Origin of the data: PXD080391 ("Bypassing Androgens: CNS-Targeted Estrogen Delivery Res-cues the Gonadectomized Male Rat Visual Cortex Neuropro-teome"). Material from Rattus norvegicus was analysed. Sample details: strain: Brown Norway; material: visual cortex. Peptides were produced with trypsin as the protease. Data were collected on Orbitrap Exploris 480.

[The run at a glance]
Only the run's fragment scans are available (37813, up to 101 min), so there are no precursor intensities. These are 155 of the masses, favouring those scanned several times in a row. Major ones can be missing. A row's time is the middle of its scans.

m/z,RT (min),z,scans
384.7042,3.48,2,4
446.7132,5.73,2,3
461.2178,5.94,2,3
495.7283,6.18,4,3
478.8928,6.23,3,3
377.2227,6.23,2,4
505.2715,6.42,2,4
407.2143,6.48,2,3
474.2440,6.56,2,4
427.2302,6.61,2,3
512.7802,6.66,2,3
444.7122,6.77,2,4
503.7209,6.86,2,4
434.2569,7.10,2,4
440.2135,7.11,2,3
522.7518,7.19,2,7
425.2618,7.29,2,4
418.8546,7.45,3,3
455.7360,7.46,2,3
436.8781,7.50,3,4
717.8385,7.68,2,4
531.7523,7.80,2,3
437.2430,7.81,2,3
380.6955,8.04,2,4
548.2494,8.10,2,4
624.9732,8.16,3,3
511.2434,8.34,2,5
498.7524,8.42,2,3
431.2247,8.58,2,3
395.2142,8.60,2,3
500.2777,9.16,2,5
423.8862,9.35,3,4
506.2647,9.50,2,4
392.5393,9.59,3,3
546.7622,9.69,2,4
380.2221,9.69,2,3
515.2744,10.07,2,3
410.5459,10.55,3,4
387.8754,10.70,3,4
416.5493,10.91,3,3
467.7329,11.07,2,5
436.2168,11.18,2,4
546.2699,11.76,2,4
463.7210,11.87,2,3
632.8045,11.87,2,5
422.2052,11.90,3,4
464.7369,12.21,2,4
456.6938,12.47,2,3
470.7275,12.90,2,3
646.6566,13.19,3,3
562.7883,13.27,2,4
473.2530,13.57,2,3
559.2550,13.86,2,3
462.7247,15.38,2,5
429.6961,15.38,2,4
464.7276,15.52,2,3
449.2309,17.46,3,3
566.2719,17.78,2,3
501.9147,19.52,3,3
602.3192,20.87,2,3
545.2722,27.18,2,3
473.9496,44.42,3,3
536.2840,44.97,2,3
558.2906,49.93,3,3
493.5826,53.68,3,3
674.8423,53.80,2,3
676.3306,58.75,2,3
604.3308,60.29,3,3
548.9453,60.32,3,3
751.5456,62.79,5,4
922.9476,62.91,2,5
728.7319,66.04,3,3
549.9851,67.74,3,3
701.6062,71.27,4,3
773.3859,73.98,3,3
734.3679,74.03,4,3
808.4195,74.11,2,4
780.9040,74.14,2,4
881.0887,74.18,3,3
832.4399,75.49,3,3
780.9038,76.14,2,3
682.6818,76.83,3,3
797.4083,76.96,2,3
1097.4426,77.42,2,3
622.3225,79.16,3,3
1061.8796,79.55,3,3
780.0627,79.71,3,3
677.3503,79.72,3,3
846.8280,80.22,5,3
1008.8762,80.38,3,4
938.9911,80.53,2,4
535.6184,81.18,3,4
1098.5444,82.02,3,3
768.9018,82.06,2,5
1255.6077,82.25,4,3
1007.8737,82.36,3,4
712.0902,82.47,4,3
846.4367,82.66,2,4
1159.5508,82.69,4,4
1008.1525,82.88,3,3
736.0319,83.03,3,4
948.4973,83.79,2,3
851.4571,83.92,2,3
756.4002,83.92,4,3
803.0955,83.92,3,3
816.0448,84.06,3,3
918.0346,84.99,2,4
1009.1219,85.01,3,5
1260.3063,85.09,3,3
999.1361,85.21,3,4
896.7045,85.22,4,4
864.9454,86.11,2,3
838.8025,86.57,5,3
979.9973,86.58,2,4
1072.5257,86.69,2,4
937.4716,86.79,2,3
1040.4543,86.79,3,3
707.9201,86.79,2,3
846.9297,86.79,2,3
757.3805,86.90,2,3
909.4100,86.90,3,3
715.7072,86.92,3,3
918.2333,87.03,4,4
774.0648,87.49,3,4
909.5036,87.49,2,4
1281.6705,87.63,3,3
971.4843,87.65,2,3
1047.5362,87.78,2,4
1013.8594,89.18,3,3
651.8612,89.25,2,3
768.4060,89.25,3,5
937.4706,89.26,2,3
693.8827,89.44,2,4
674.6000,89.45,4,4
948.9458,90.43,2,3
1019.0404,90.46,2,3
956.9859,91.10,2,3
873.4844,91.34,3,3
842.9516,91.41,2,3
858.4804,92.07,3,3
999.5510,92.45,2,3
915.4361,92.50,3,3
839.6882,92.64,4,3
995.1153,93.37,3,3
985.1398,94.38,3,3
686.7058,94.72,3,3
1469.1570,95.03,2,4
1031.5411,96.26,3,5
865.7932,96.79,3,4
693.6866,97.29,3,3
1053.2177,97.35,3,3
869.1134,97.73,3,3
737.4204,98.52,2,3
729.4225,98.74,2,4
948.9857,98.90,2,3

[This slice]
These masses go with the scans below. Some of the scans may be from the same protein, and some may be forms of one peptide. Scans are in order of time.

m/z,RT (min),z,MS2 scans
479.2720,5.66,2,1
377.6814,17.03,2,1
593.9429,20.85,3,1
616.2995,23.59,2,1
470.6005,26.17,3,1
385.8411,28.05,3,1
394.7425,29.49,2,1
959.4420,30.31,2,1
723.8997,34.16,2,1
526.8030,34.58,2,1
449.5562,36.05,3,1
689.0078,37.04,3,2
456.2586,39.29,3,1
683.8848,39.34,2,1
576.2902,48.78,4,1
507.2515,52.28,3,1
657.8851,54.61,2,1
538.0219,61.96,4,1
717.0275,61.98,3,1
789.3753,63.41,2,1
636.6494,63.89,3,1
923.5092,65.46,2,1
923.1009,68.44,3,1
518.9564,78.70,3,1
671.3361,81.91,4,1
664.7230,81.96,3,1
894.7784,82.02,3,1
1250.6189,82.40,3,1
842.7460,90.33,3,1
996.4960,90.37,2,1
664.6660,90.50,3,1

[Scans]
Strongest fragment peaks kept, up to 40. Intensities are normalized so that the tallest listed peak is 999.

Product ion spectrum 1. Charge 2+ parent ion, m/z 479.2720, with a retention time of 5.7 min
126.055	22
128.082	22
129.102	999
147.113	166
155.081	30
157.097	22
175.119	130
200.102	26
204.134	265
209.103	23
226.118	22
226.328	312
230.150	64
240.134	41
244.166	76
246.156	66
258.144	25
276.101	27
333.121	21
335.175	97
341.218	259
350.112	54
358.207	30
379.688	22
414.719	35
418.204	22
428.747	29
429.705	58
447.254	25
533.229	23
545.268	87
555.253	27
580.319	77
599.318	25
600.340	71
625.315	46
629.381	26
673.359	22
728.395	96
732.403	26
Fragment ions: y1 +K (147.113); y2 +P (244.166); y3 +P (341.218); y6 +TGT (600.340); y7 +Q (728.395); y8^2 +K (428.747); b2 +TK (230.150); b3 +Q (358.207); y1-H2O (129.102); b6-H2O (599.318)
Proposed sequence: TKQTGTPPK, probability 99%

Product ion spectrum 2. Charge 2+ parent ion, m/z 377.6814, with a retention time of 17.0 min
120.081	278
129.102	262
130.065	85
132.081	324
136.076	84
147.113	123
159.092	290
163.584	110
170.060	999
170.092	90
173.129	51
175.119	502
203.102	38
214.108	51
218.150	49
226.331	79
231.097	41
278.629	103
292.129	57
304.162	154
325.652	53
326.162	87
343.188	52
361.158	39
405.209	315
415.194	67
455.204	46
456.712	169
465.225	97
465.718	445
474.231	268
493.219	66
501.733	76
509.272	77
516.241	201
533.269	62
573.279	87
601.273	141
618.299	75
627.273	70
Fragment ions: y1 +K (147.113); y2 +A (218.150); y5 +GYA (509.272); y1-H2O (129.102); imm. Y (136.076)
Proposed sequence: NMGYAAK, probability 90%

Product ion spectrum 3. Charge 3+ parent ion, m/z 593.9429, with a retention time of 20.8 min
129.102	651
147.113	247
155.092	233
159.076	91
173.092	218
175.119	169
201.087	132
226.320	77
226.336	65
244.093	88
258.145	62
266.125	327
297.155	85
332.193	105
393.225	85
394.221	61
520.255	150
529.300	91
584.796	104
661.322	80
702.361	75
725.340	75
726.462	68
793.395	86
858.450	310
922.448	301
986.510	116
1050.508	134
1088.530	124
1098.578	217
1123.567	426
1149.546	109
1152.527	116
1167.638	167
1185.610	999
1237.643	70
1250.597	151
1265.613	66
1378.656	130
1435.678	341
Fragment ions: y1 +R (175.119); y10 (1149.546); y11 +T (1250.597); y12^2 +A (661.322); y13 +G (1378.656); y14 +G (1435.678)
Proposed sequence: ESQGGATSTEGTRDVER, probability 90%

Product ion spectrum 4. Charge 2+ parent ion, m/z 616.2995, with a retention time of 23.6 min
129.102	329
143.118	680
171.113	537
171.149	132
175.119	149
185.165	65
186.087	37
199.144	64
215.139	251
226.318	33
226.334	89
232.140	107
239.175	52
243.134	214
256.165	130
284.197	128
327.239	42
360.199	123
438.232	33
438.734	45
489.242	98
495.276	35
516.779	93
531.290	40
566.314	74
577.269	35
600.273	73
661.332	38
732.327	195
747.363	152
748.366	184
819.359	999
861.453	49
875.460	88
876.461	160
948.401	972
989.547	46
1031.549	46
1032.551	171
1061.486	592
Fragment ions: y1 +R (175.119); y2 +G (232.140); y3 +Q (360.199); y4 +E (489.242); y6 +DQ (732.327); y7 +S (819.359); y8 +E (948.401); y9 +I (1061.486); b2 +AV (171.113); b3 +I (284.197); y5-NH3 (600.273); a2 (143.118); internal-QG (186.087); internal-IE-CO (215.139); internal-IE (243.134)
Proposed sequence: AVIESDQEQGR, probability 99%

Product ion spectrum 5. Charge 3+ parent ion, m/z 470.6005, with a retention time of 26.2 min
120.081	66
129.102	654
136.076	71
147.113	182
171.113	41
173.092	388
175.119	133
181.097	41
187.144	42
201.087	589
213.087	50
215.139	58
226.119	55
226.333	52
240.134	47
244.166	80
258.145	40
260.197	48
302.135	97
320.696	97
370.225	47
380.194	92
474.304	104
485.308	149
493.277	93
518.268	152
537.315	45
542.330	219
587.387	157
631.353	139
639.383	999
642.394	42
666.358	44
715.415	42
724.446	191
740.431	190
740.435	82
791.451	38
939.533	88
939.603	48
Fragment ions: y1 +R (175.119); y4 +SQQ (518.268); y5 +L (631.353); b6 (666.358)
Proposed sequence: HKEAVTILSQQR, probability 90%
Apparently also in the isolation window: AETPGPQIK/2 at m/z 470.76, with y1 (147.113); b2 (201.087); y2 (260.197); b3 (302.135); y4 (485.308); y5 (542.330); y6 (639.383); y7 (740.431)

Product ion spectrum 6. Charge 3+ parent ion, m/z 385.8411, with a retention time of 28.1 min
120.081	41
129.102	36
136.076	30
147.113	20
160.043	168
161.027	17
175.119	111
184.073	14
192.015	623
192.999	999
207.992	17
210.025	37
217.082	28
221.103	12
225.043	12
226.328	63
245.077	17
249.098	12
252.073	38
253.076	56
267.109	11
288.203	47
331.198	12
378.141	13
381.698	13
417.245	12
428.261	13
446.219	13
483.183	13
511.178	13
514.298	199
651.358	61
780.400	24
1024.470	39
Fragment ions: y1 +R (175.119); y2 +L (288.203); y3 +E (417.245); y4 +P (514.298); y5 +H (651.358); y6 +E (780.400); y8 +DE (1024.470); y6-H2O^2 (381.698); y7-H2O^2 (446.219)
Proposed sequence: MDEEHPELR, probability 99%

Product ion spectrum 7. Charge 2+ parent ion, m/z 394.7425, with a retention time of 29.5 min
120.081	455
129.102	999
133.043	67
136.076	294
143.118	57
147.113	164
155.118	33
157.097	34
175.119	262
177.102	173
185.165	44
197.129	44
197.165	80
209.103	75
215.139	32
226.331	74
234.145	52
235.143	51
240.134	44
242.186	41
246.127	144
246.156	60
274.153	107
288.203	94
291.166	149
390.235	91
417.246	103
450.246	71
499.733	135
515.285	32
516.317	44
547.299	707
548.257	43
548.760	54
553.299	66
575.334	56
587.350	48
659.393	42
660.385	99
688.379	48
Fragment ions: none made
Proposed sequence: not identified

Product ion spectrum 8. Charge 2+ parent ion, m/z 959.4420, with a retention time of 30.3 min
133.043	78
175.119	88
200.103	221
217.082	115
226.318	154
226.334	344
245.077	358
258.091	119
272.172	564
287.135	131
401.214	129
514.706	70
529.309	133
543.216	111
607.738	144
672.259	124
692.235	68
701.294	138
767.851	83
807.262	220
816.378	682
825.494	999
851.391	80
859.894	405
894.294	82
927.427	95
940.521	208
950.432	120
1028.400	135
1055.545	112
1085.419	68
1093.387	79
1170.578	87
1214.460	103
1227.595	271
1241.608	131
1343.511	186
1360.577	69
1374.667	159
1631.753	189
Fragment ions: y1 +R (175.119); y2 +P (272.172); y3 +E (401.214); y4 +K (529.309); y7 +PAK (825.494); y8 +D (940.521); y9 +D (1055.545); y10 +D (1170.578); y11 +G (1227.595); y12 +F (1374.667); y13^2 +C[Carbamidomethyl] (767.851); y14 +P (1631.753); y14^2 (816.378); y15^2 +S (859.894); b2 +AQ (200.103); b3 +S (287.135); b10 (1093.387); p-H2O^2 (950.432); internal-PC[Carbamidomethyl] (258.091); internal-PC[Carbamidomethyl]FGDD (692.235); imm. C(cam) (133.043)
Proposed sequence: AQSPC[Carbamidomethyl]FGDDDPAKKEPR, probability 99%

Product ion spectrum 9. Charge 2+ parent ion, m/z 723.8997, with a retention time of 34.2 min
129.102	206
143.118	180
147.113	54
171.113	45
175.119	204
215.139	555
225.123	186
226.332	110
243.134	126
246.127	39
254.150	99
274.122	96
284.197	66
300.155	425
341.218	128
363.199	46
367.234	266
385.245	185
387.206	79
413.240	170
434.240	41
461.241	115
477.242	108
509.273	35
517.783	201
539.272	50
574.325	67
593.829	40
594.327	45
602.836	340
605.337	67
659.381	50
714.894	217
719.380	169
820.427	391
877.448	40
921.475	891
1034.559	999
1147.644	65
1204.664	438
Fragment ions: y1 +R (175.119); y3 +TS (363.199); y4 +N (477.242); y5 +K (605.337); y6 +N (719.380); y7 +T (820.427); y8 +T (921.475); y8^2 (461.241); y9 +L (1034.559); y9^2 (517.783); y10 +I (1147.644); y10^2 (574.325); y11 +G (1204.664); y11^2 (602.836); y12^2 +I (659.381); b2 +EI (243.134); b3 +G (300.155); b4 +I (413.240); y9-NH3^2 (509.273); y11-H2O^2 (593.829); y11-NH3^2 (594.327); b2-H2O (225.123); a2 (215.139); a4 (385.245); p-H2O^2 (714.894); internal-IG-CO (143.118); internal-IG (171.113); internal-IGI (284.197)
Proposed sequence: EIGILTTNKNTSR, probability 99%

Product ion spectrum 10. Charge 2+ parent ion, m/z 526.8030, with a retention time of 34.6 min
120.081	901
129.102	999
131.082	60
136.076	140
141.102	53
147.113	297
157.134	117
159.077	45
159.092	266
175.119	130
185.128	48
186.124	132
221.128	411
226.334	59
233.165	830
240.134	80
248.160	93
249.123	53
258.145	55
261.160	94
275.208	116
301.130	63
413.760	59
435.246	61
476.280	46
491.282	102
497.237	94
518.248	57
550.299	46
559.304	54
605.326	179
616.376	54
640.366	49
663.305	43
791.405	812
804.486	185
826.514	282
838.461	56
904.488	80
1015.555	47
Fragment ions: y1 +K (147.113); y2 +T (248.160); y7 (804.486); y8^2 +F (476.280); b2 +TF (249.123); y1-H2O (129.102); a2 (221.128); imm. F (120.081)
Proposed sequence: TFSKDILTK, probability 99%

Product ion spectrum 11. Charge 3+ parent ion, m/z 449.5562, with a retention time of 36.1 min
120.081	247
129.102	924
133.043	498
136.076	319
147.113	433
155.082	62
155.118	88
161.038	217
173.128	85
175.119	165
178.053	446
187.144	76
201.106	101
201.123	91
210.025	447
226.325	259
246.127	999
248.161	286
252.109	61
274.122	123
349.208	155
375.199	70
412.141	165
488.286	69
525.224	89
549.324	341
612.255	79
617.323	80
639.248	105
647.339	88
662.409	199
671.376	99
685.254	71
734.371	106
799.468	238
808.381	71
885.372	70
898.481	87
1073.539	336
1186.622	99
Fragment ions: y1 +K (147.113); y2 +T (248.161); y3 +T (349.208); y5 +SL (549.324); y6 +L (662.409); y7 +H (799.468); y9 +C[Carbamidomethyl]N (1073.539); y10 +I (1186.622); b2 +C[Carbamidomethyl]I (274.122); b5 +C[Carbamidomethyl]NH (685.254); b7 +LS (885.372); y1-H2O (129.102); a1 (133.043); a2 (246.127); internal-LS-CO (173.128); internal-LS (201.123); internal-NH (252.109); internal-C[Carbamidomethyl]NH (412.141); internal-IC[Carbamidomethyl]NH (525.224)
Proposed sequence: C[Carbamidomethyl]IC[Carbamidomethyl]NHLSLTTK, probability 99%

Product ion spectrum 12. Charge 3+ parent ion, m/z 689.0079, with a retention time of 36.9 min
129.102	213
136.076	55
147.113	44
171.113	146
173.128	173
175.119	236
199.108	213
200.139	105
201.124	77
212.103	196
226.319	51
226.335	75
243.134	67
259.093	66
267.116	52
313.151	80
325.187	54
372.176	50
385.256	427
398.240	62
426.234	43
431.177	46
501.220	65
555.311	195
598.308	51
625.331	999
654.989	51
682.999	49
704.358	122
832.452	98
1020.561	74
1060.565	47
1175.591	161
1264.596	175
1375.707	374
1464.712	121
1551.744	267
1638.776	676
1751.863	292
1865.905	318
Fragment ions: none made
Proposed sequence: unidentified

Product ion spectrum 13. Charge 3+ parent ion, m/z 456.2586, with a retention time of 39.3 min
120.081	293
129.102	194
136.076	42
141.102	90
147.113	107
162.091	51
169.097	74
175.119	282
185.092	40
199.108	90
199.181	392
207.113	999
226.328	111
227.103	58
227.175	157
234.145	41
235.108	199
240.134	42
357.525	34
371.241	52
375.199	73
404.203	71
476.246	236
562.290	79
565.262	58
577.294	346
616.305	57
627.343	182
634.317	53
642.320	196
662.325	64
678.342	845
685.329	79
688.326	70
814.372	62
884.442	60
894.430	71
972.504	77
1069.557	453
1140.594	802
Fragment ions: y1 +R (175.119); y3 +PV (371.241); y8 (972.504); y9 +P (1069.557); y10 +A (1140.594); y11^2 +I (627.343); b2 +II (227.175); y7-NH3 (884.442); y10-NH3^2 (562.290); a2 (199.181); internal-APA (240.134)
Proposed sequence: IIAPANMERPVR, probability 99%

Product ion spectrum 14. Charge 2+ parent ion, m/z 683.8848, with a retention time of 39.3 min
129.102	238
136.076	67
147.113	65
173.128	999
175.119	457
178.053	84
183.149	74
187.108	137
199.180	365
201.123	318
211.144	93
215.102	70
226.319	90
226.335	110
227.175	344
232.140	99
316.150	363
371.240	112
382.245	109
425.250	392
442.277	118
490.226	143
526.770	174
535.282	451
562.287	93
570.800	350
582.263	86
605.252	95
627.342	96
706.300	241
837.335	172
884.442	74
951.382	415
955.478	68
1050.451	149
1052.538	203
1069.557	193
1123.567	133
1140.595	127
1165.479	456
The same neutral mass as scan 13, in a different charge state and at about the same time. Recurring here: scan 13's b2, y1, y3, y9, y10 and y11^2.
Fragment ions: y1 +R (175.119); y3 +PV (371.240); y9 (1069.557); y9^2 (535.282); y10 +A (1140.595); y10^2 (570.800); y11^2 +I (627.342); b2 +II (227.175); y7-NH3 (884.442); y8-NH3 (955.478); y9-NH3 (1052.538); y9-NH3^2 (526.770); y10-NH3 (1123.567); y10-NH3^2 (562.287); a2 (199.180)
Proposed sequence: IIAPANMERPVR, probability 90%

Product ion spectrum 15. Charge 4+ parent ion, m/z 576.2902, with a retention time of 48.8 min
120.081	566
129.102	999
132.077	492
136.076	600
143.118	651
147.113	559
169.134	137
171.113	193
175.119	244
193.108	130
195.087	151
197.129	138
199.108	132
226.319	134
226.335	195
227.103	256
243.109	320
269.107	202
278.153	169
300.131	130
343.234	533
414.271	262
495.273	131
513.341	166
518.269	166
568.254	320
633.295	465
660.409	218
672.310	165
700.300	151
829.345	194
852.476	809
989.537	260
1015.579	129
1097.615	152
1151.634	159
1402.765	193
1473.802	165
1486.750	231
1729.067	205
Fragment ions: y1 +K (147.113); y2 +M (278.153); y7 (852.476); y8 +H (989.537); y8^2 (495.273); y13 (1402.765); y14 +A (1473.802); b6 (700.300); b7 +E (829.345); y1-H2O (129.102); a6 (672.310); imm. Y (136.076)
Proposed sequence: VQGHDYEAGGSVIHPLNLHMK, probability 90%
Apparently also in the isolation window: NQGLGGPEPAKDTGTDLKGHGSVFVAPVK/5 at m/z 576.10, with b2 (243.109); b3 (300.131); y3 (343.234); y4 (414.271); y5 (513.341); y6 (660.409); y11 (1097.615)

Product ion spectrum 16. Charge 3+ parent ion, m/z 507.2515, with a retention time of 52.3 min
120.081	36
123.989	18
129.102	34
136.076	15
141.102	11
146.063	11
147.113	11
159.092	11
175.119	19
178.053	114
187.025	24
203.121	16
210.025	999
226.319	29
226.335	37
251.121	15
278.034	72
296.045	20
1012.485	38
Fragment ions: y1 +K (147.113); y1-H2O (129.102); imm. W (159.092)
Proposed sequence: EGPPPAVDGMHVWK, probability 60%; or another sequence or form, probability 40%

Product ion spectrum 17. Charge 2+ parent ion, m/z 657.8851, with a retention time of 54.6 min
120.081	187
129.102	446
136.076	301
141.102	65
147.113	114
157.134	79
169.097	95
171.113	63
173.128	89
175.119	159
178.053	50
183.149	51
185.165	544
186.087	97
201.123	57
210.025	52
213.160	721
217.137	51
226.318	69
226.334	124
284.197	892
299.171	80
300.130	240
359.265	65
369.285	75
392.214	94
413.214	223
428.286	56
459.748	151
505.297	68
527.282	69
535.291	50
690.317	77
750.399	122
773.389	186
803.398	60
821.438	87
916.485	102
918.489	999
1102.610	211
Fragment ions: y1 +K (147.113); y4 +SAS (392.214); y5 +L (505.297); y8 +SSA (750.399); y9 +A (821.438); y10 +P (918.489); y10^2 (459.748); y12 +AL (1102.610); b2 +IV (213.160); b3 +A (284.197); y1-H2O (129.102); a2 (185.165); internal-PA-CO (141.102); internal-PA (169.097); internal-VA (171.113); internal-LS-CO (173.128); internal-LS (201.123); internal-PASSAL (527.282)
Proposed sequence: IVALPASSALSASK, probability 99%

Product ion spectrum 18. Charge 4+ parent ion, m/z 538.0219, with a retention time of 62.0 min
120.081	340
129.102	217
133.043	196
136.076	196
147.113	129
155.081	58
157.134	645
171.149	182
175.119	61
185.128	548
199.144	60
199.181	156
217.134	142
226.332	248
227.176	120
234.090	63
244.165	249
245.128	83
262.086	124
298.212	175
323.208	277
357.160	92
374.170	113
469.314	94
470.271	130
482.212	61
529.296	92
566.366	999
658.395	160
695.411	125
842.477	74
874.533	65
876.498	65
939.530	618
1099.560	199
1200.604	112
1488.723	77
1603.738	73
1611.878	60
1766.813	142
Fragment ions: y1 +K (147.113); y12 (1488.723); y13 +D (1603.738); y14 +Y (1766.813); b2 +VV (199.144); y1-H2O (129.102); a2 (171.149); imm. F (120.081); imm. Y (136.076)
Proposed sequence: VVAIYDYTKDKDDELSFK, probability 90%

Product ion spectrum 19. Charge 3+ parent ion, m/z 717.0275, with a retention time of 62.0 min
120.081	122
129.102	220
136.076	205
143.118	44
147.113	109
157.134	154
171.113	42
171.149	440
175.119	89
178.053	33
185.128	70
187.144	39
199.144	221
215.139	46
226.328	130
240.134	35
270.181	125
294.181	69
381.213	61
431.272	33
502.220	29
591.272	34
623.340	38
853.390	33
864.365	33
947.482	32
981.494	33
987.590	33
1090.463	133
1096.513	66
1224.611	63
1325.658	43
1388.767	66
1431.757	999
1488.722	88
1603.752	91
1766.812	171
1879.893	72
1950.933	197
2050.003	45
Same neutral mass as scan 18, in a different charge state and at about the same time. The peaks in common include scan 18's b2, y1, y12, y13 and y14.
Fragment ions: y1 +K (147.113); y2 +F (294.181); y3 +S (381.213); y5 +EL (623.340); y7 +DD (853.390); y8 +K (981.494); y9 +D (1096.513); y10 +K (1224.611); y11 +T (1325.658); y12 +Y (1488.722); y13 +D (1603.752); y14 +Y (1766.812); y15 +I (1879.893); y16 +A (1950.933); y17 +V (2050.003); b2 +VV (199.144); b3 +A (270.181); y1-H2O (129.102); a2 (171.149); internal-VA-CO (143.118); internal-AI-CO (157.134); internal-VA (171.113); internal-AI (185.128); imm. F (120.081); imm. Y (136.076)
Proposed sequence: VVAIYDYTKDKDDELSFK, probability 99%

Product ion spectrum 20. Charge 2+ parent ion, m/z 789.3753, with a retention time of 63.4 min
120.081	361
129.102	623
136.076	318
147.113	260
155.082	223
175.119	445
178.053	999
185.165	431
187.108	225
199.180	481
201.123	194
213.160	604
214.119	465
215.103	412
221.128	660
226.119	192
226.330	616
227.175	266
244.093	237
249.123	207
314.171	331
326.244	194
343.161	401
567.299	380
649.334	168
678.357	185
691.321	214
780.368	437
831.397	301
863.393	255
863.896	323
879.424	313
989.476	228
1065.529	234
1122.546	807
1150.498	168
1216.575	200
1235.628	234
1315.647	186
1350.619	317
Fragment ions: y1 +R (175.119); y9^2 (567.299); p-H2O^2 (780.368)
Proposed sequence: EAEDNIREMLMAR, probability 60%; or another sequence or form, probability 40%

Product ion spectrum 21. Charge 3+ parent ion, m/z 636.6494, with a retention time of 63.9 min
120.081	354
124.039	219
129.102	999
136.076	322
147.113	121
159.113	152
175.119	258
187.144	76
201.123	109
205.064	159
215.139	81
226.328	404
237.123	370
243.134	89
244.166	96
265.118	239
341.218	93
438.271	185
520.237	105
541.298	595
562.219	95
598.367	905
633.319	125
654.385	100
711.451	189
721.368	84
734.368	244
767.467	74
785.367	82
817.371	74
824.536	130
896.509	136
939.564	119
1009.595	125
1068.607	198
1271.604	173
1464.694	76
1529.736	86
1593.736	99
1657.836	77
Fragment ions: y1 +R (175.119); y12 (1464.694); y13 +E (1593.736); b11 (1271.604); y13-CH4SO (1529.736); y14-CH4SO (1657.836); a2 (159.113)
Proposed sequence: SVKEAEDNIREMLM[Oxidation]AR, probability 50%; or SVKEAEDNIREM[Oxidation]LMAR, probability 40%
Apparently also in the isolation window: GM[Oxidation]EDLIPLVNR/2 at m/z 636.84, with b2 (205.064); b5 (562.219); y5 (598.367); y6 (711.451); y7 (824.536); y8 (939.564); y9 (1068.607)

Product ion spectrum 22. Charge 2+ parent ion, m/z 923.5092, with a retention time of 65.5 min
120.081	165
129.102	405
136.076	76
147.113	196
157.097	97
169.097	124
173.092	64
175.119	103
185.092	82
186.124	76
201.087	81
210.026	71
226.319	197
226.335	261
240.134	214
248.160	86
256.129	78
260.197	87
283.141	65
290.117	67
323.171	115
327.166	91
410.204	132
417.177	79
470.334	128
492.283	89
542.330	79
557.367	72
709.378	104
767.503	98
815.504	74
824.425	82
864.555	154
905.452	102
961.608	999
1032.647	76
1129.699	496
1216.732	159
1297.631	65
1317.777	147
Fragment ions: y1 +K (147.113); y2 +I (260.197); y4 +PI (470.334); y5 +S (557.367); y7 +PI (767.503); y8 +P (864.555); y9 +P (961.608); y10 +A (1032.647); y11 +P (1129.699); y12 +S (1216.732); y13 +T (1317.777); b3 +MAS (290.117); y1-H2O (129.102); internal-SP-CO (157.097); internal-PA (169.097); internal-AT (173.092); internal-SP (185.092); internal-PAA (240.134); internal-ASP (256.129); internal-ASPA (327.166); internal-PPPIS (492.283)
Proposed sequence: MASPAATSPAPPPISPIIK, probability 99%

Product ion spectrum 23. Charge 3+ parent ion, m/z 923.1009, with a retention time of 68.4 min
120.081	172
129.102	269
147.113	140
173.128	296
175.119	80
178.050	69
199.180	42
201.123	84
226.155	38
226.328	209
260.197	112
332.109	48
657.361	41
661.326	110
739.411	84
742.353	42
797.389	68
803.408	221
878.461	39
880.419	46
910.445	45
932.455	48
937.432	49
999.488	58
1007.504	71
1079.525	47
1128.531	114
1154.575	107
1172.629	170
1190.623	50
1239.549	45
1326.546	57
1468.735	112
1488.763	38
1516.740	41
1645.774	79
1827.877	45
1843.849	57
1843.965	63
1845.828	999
Fragment ions: none made
Proposed sequence: no peptide assigned

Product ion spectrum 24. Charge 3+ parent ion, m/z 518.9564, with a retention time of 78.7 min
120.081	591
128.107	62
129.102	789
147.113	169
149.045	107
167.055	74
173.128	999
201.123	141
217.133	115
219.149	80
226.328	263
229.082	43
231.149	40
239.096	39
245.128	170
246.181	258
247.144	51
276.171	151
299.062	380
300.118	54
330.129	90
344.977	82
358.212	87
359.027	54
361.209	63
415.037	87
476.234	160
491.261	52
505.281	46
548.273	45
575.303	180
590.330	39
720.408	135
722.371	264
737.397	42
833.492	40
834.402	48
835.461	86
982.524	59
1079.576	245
Fragment ions: y1 +K (147.113); y2 +V (246.181); y3 +D (361.209); y4 +D (476.234); y5 +V (575.303); y6 +F (722.371); y7 +I (835.461); y8 +F (982.524); y9 +P (1079.576); b2 +SI (201.123); b6 (720.408); b7 +I (833.492); y1-H2O (129.102); a2 (173.128); internal-PF-CO (217.133); internal-FV-CO (219.149); internal-PF (245.128); internal-FV (247.144); internal-FK (276.171); internal-VDD (330.129); internal-PFI (358.212); internal-PFIF (505.281); imm. F (120.081)
Proposed sequence: SIFKPFIFVDDVK, probability 99%

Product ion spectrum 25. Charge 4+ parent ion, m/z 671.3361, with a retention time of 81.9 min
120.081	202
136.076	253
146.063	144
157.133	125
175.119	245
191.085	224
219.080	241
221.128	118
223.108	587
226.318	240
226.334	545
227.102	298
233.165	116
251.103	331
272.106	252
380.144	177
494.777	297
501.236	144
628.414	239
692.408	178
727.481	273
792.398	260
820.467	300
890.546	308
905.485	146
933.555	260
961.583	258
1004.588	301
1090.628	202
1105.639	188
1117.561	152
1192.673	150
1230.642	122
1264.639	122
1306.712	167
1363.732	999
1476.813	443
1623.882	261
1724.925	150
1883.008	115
Fragment ions: y1 +R (175.119); y10 (1264.639); a2 (157.133); imm. F (120.081); imm. Y (136.076)
Proposed sequence: LAEEVPMDVASYLYTGDFHQLKR, probability 60%; or another sequence or form, probability 40%
Apparently also in the isolation window: SYEAYVLNIIR/2 at m/z 670.86, with b2 (251.103); b3 (380.144); y5 (628.414); y6 (727.481); y7 (890.546); y8 (961.583); y9 (1090.628)

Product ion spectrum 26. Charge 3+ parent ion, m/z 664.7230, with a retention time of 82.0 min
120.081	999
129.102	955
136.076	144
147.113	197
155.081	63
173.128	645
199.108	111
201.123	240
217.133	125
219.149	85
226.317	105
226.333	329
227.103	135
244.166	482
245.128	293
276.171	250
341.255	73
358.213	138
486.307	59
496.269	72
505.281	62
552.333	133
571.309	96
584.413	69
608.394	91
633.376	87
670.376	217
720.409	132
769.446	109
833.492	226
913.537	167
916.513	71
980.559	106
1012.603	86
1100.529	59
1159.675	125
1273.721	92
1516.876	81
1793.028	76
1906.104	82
Against scan 24, this peptide measures about 437.30 Da heavier. Shared peaks include scan 24's b2, b6, b7 and y1. Shifted by that mass: scan 24's y4 to 913.537 (y8 here), y5 to 1012.603 (y9 here), y6 to 1159.675 (y10 here), y9 to 1516.876 (y13 here).
Fragment ions: y1 +K (147.113); y2 +P (244.166); y5 +KLV (584.413); y8 +DDV (913.537); y9 +V (1012.603); y10 +F (1159.675); y13 +PFI (1516.876); b2 +SI (201.123); b6 (720.409); b7 +I (833.492); b8 +F (980.559); y1-H2O (129.102); a2 (173.128); internal-PF-CO (217.133); internal-PF (245.128); internal-FK (276.171); internal-VKL (341.255); internal-PFI (358.213); internal-IFKP (486.307); internal-PFIF (505.281); imm. F (120.081)
Proposed sequence: SIFKPFIFVDDVKLVPK, probability 99%

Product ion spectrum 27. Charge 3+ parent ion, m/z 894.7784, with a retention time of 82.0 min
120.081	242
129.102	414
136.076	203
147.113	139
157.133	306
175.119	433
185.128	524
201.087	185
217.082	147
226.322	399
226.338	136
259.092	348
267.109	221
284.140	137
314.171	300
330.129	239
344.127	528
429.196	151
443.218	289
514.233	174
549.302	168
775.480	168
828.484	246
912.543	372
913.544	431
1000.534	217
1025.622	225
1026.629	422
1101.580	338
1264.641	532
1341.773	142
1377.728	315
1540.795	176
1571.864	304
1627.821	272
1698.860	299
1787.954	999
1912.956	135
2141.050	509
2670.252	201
Fragment ions: y1 +R (175.119); y6 (828.484); y8 +GD (1000.534); y9 +T (1101.580); y10 +Y (1264.641); y11 +L (1377.728); y12 +Y (1540.795); y13 +S (1627.821); y14 +A (1698.860); y16 +DV (1912.956); y18 +PM (2141.050); b2 +LA (185.128); b3 +E (314.171); b4 +E (443.218); a2 (157.133); internal-AE (201.087); internal-EE (259.092); internal-AEE (330.129); internal-PMD (344.127); internal-AEEV (429.196); internal-PMDVA (514.233); imm. F (120.081); imm. Y (136.076)
Proposed sequence: LAEEVPMDVASYLYTGDFHQLKR, probability 99%

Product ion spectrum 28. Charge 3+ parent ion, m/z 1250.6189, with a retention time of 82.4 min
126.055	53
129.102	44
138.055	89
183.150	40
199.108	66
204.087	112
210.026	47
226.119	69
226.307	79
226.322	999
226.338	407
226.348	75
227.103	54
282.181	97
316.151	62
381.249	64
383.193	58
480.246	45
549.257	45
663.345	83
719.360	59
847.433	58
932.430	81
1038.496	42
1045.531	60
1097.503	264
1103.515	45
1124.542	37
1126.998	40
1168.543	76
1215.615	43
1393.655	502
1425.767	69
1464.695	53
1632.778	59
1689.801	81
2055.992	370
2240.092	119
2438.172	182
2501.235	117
Fragment ions: y10 (1097.503); y10^2 (549.257); y11 +A (1168.543); y14 +PGA (1393.655); y15 +A (1464.695); y17 +PA (1632.778); y18 +G (1689.801); y22 (2055.992); y24 +PS (2240.092); y26 +PT (2438.172); b10 (932.430); internal-AGP (226.119); internal-PIA (282.181); internal-IGIP (381.249); internal-PTPS (383.193); internal-PTPSP (480.246)
Proposed sequence: ENSGSSSIGIPIAVPTPSPPTAGPAAPGAAPGSQYGTMTR, probability 90%

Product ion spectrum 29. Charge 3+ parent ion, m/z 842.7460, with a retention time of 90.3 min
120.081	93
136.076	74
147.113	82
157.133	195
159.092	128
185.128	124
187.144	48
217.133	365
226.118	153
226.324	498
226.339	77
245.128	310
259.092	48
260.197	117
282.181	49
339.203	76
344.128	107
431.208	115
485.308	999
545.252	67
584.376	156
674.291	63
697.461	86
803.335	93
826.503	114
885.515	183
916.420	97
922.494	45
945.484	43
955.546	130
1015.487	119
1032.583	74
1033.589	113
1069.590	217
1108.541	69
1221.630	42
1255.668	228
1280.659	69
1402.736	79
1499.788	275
Compared with scan 27, the neutral mass is about 156.10 Da lighter. Recurring here: scan 27's b2. Moved by the same mass: that scan's y9 to 945.484 (y8 here), y10 to 1108.541 (y9 here), y11 to 1221.630 (y10 here).
Fragment ions: y1 +K (147.113); y2 +L (260.197); y8 (945.484); y9 +Y (1108.541); y10 +L (1221.630); b2 +LA (185.128); a2 (157.133); imm. F (120.081); imm. Y (136.076)
Proposed sequence: LAEEVPMDVASYLYTGDFHQLK, probability 90%
Apparently also in the isolation window: ALPFWNEEIVPQIK/2 at m/z 842.46, with b3 (282.181); y4 (485.308); y5 (584.376); y6 (697.461); y7 (826.503); y8 (955.546); y9 (1069.590); y10 (1255.668); y11 (1402.736); y12 (1499.788)

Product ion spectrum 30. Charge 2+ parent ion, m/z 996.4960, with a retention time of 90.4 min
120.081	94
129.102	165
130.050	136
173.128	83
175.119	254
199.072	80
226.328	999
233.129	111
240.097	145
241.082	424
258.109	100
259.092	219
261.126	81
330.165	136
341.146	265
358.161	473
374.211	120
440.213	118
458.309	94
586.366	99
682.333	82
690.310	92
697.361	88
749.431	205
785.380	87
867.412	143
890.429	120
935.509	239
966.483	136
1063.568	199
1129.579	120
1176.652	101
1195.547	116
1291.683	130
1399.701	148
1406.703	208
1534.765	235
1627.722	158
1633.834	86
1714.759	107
Fragment ions: y1 +R (175.119); y4 +ALV (458.309); y5 +Q (586.366); y6 +Y (749.431); y7 +W (935.509); y8 +Q (1063.568); y9 +L (1176.652); y10 +D (1291.683); y11 +D (1406.703); y12 +Q (1534.765); y13 +V (1633.834); b2 +EQ (258.109); b2-H2O (240.097); b2-NH3 (241.082); b3-H2O (341.146); b4-H2O (440.213)
Proposed sequence: EQTVQDDLQWYQALVR, probability 99%

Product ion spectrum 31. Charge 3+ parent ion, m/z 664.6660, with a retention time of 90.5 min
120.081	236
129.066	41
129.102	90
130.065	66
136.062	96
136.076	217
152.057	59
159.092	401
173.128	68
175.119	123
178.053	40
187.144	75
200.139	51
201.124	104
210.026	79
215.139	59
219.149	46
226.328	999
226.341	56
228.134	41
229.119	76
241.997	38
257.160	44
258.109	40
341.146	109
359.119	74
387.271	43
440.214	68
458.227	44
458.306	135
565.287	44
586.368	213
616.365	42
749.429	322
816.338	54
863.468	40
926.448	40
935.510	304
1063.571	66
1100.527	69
The same neutral mass as scan 30, at another charge and at about the same time. Recurring here: that scan's b2, y1, y4, y5, y6, y7 and y8.
Fragment ions: y1 +R (175.119); y3 +LV (387.271); y4 +A (458.306); y5 +Q (586.368); y6 +Y (749.429); y7 +W (935.510); y8 +Q (1063.571); b2 +EQ (258.109); b4 +TV (458.227); b7 +QDD (816.338); y2-NH3 (257.160); b3-H2O (341.146); b4-H2O (440.214); internal-TV-CO (173.128); internal-VQ-CO (200.139); internal-TV (201.124); internal-VQ (228.134); internal-DL (229.119); internal-QDD (359.119); imm. Y (136.076); imm. W (159.092)
Proposed sequence: EQTVQDDLQWYQALVR, probability 99%

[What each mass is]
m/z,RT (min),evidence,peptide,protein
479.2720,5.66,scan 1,TKQTGTPPK,Pcyox1
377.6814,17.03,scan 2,NMGYAAK,Chmp4b
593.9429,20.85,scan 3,ESQGGATSTEGTRDVER,Spart
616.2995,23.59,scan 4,AVIESDQEQGR,Scrn1
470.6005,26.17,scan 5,HKEAVTILSQQR,Gopc
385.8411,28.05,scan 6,MDEEHPELR,Scrn1
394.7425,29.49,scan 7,unassigned,-
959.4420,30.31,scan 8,AQSPC[Carbamidomethyl]FGDDDPAKKEPR,Scrn1
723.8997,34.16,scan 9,EIGILTTNKNTSR,Abi1
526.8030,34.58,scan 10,TFSKDILTK,Pcyox1
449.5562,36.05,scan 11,C[Carbamidomethyl]IC[Carbamidomethyl]NHLSLTTK,Scrn1
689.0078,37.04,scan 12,unassigned,-
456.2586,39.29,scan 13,IIAPANMERPVR,Abi1
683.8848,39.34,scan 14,IIAPANMERPVR,Abi1
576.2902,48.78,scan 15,VQGHDYEAGGSVIHPLNLHMK,Pcyox1
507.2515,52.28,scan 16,EGPPPAVDGMHVWK (uncertain),"Pcyox1, if the peptide is right"
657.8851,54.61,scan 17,IVALPASSALSASK,Gpr158
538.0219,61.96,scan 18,VVAIYDYTKDKDDELSFK,Abi1
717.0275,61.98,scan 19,VVAIYDYTKDKDDELSFK,Abi1
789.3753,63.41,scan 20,EAEDNIREMLMAR (uncertain),"Pfdn1, if the peptide is right"
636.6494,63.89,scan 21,SVKEAEDNIREMLM[Oxidation]AR (site uncertain),Pfdn1
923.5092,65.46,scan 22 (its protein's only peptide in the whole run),MASPAATSPAPPPISPIIK,Cdc42ep1 (rests on one peptide)
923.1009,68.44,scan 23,unassigned,-
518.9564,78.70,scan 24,SIFKPFIFVDDVK,Scrn1
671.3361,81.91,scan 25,LAEEVPMDVASYLYTGDFHQLKR (uncertain),"Gpr158, if the peptide is right"
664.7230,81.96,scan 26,SIFKPFIFVDDVKLVPK,Scrn1
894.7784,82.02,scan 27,LAEEVPMDVASYLYTGDFHQLKR,Gpr158
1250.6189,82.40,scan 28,ENSGSSSIGIPIAVPTPSPPTAGPAAPGAAPGSQYGTMTR,Abi1
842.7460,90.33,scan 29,LAEEVPMDVASYLYTGDFHQLK,Gpr158
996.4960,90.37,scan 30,EQTVQDDLQWYQALVR,Gpr158
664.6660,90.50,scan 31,EQTVQDDLQWYQALVR,Gpr158

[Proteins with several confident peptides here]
- Scans 1, 10 and 15: 3 peptides of Prenylcysteine oxidase 1 (Pcyox1, Q99ML5). These scans cover residues 80-100, 282-290 and 406-414 of its 504 residues. Scan 16 may belong here too.
- Scans 4, 6, 8, 11, 24 and 26: 6 peptides of Secernin-1 (Scrn1, Q6AY84). These scans cover residues 186-205, 303-336 and 356-366 of its 414 residues.
- Scans 9, 13, 14, 18, 19 and 28: 4 peptides of Abl interactor 1 (Abi1, Q9QZM5). These scans cover residues 108-120, 124-135, 245-284 and 419-436 of its 476 residues.
- Scans 17, 27, 29, 30 and 31: 4 peptides of Metabotropic glycine receptor (Gpr158, D4A6L0). These scans cover residues 74-96, 147-162 and 1183-1196 of its 1202 residues. Scan 25 may belong here too.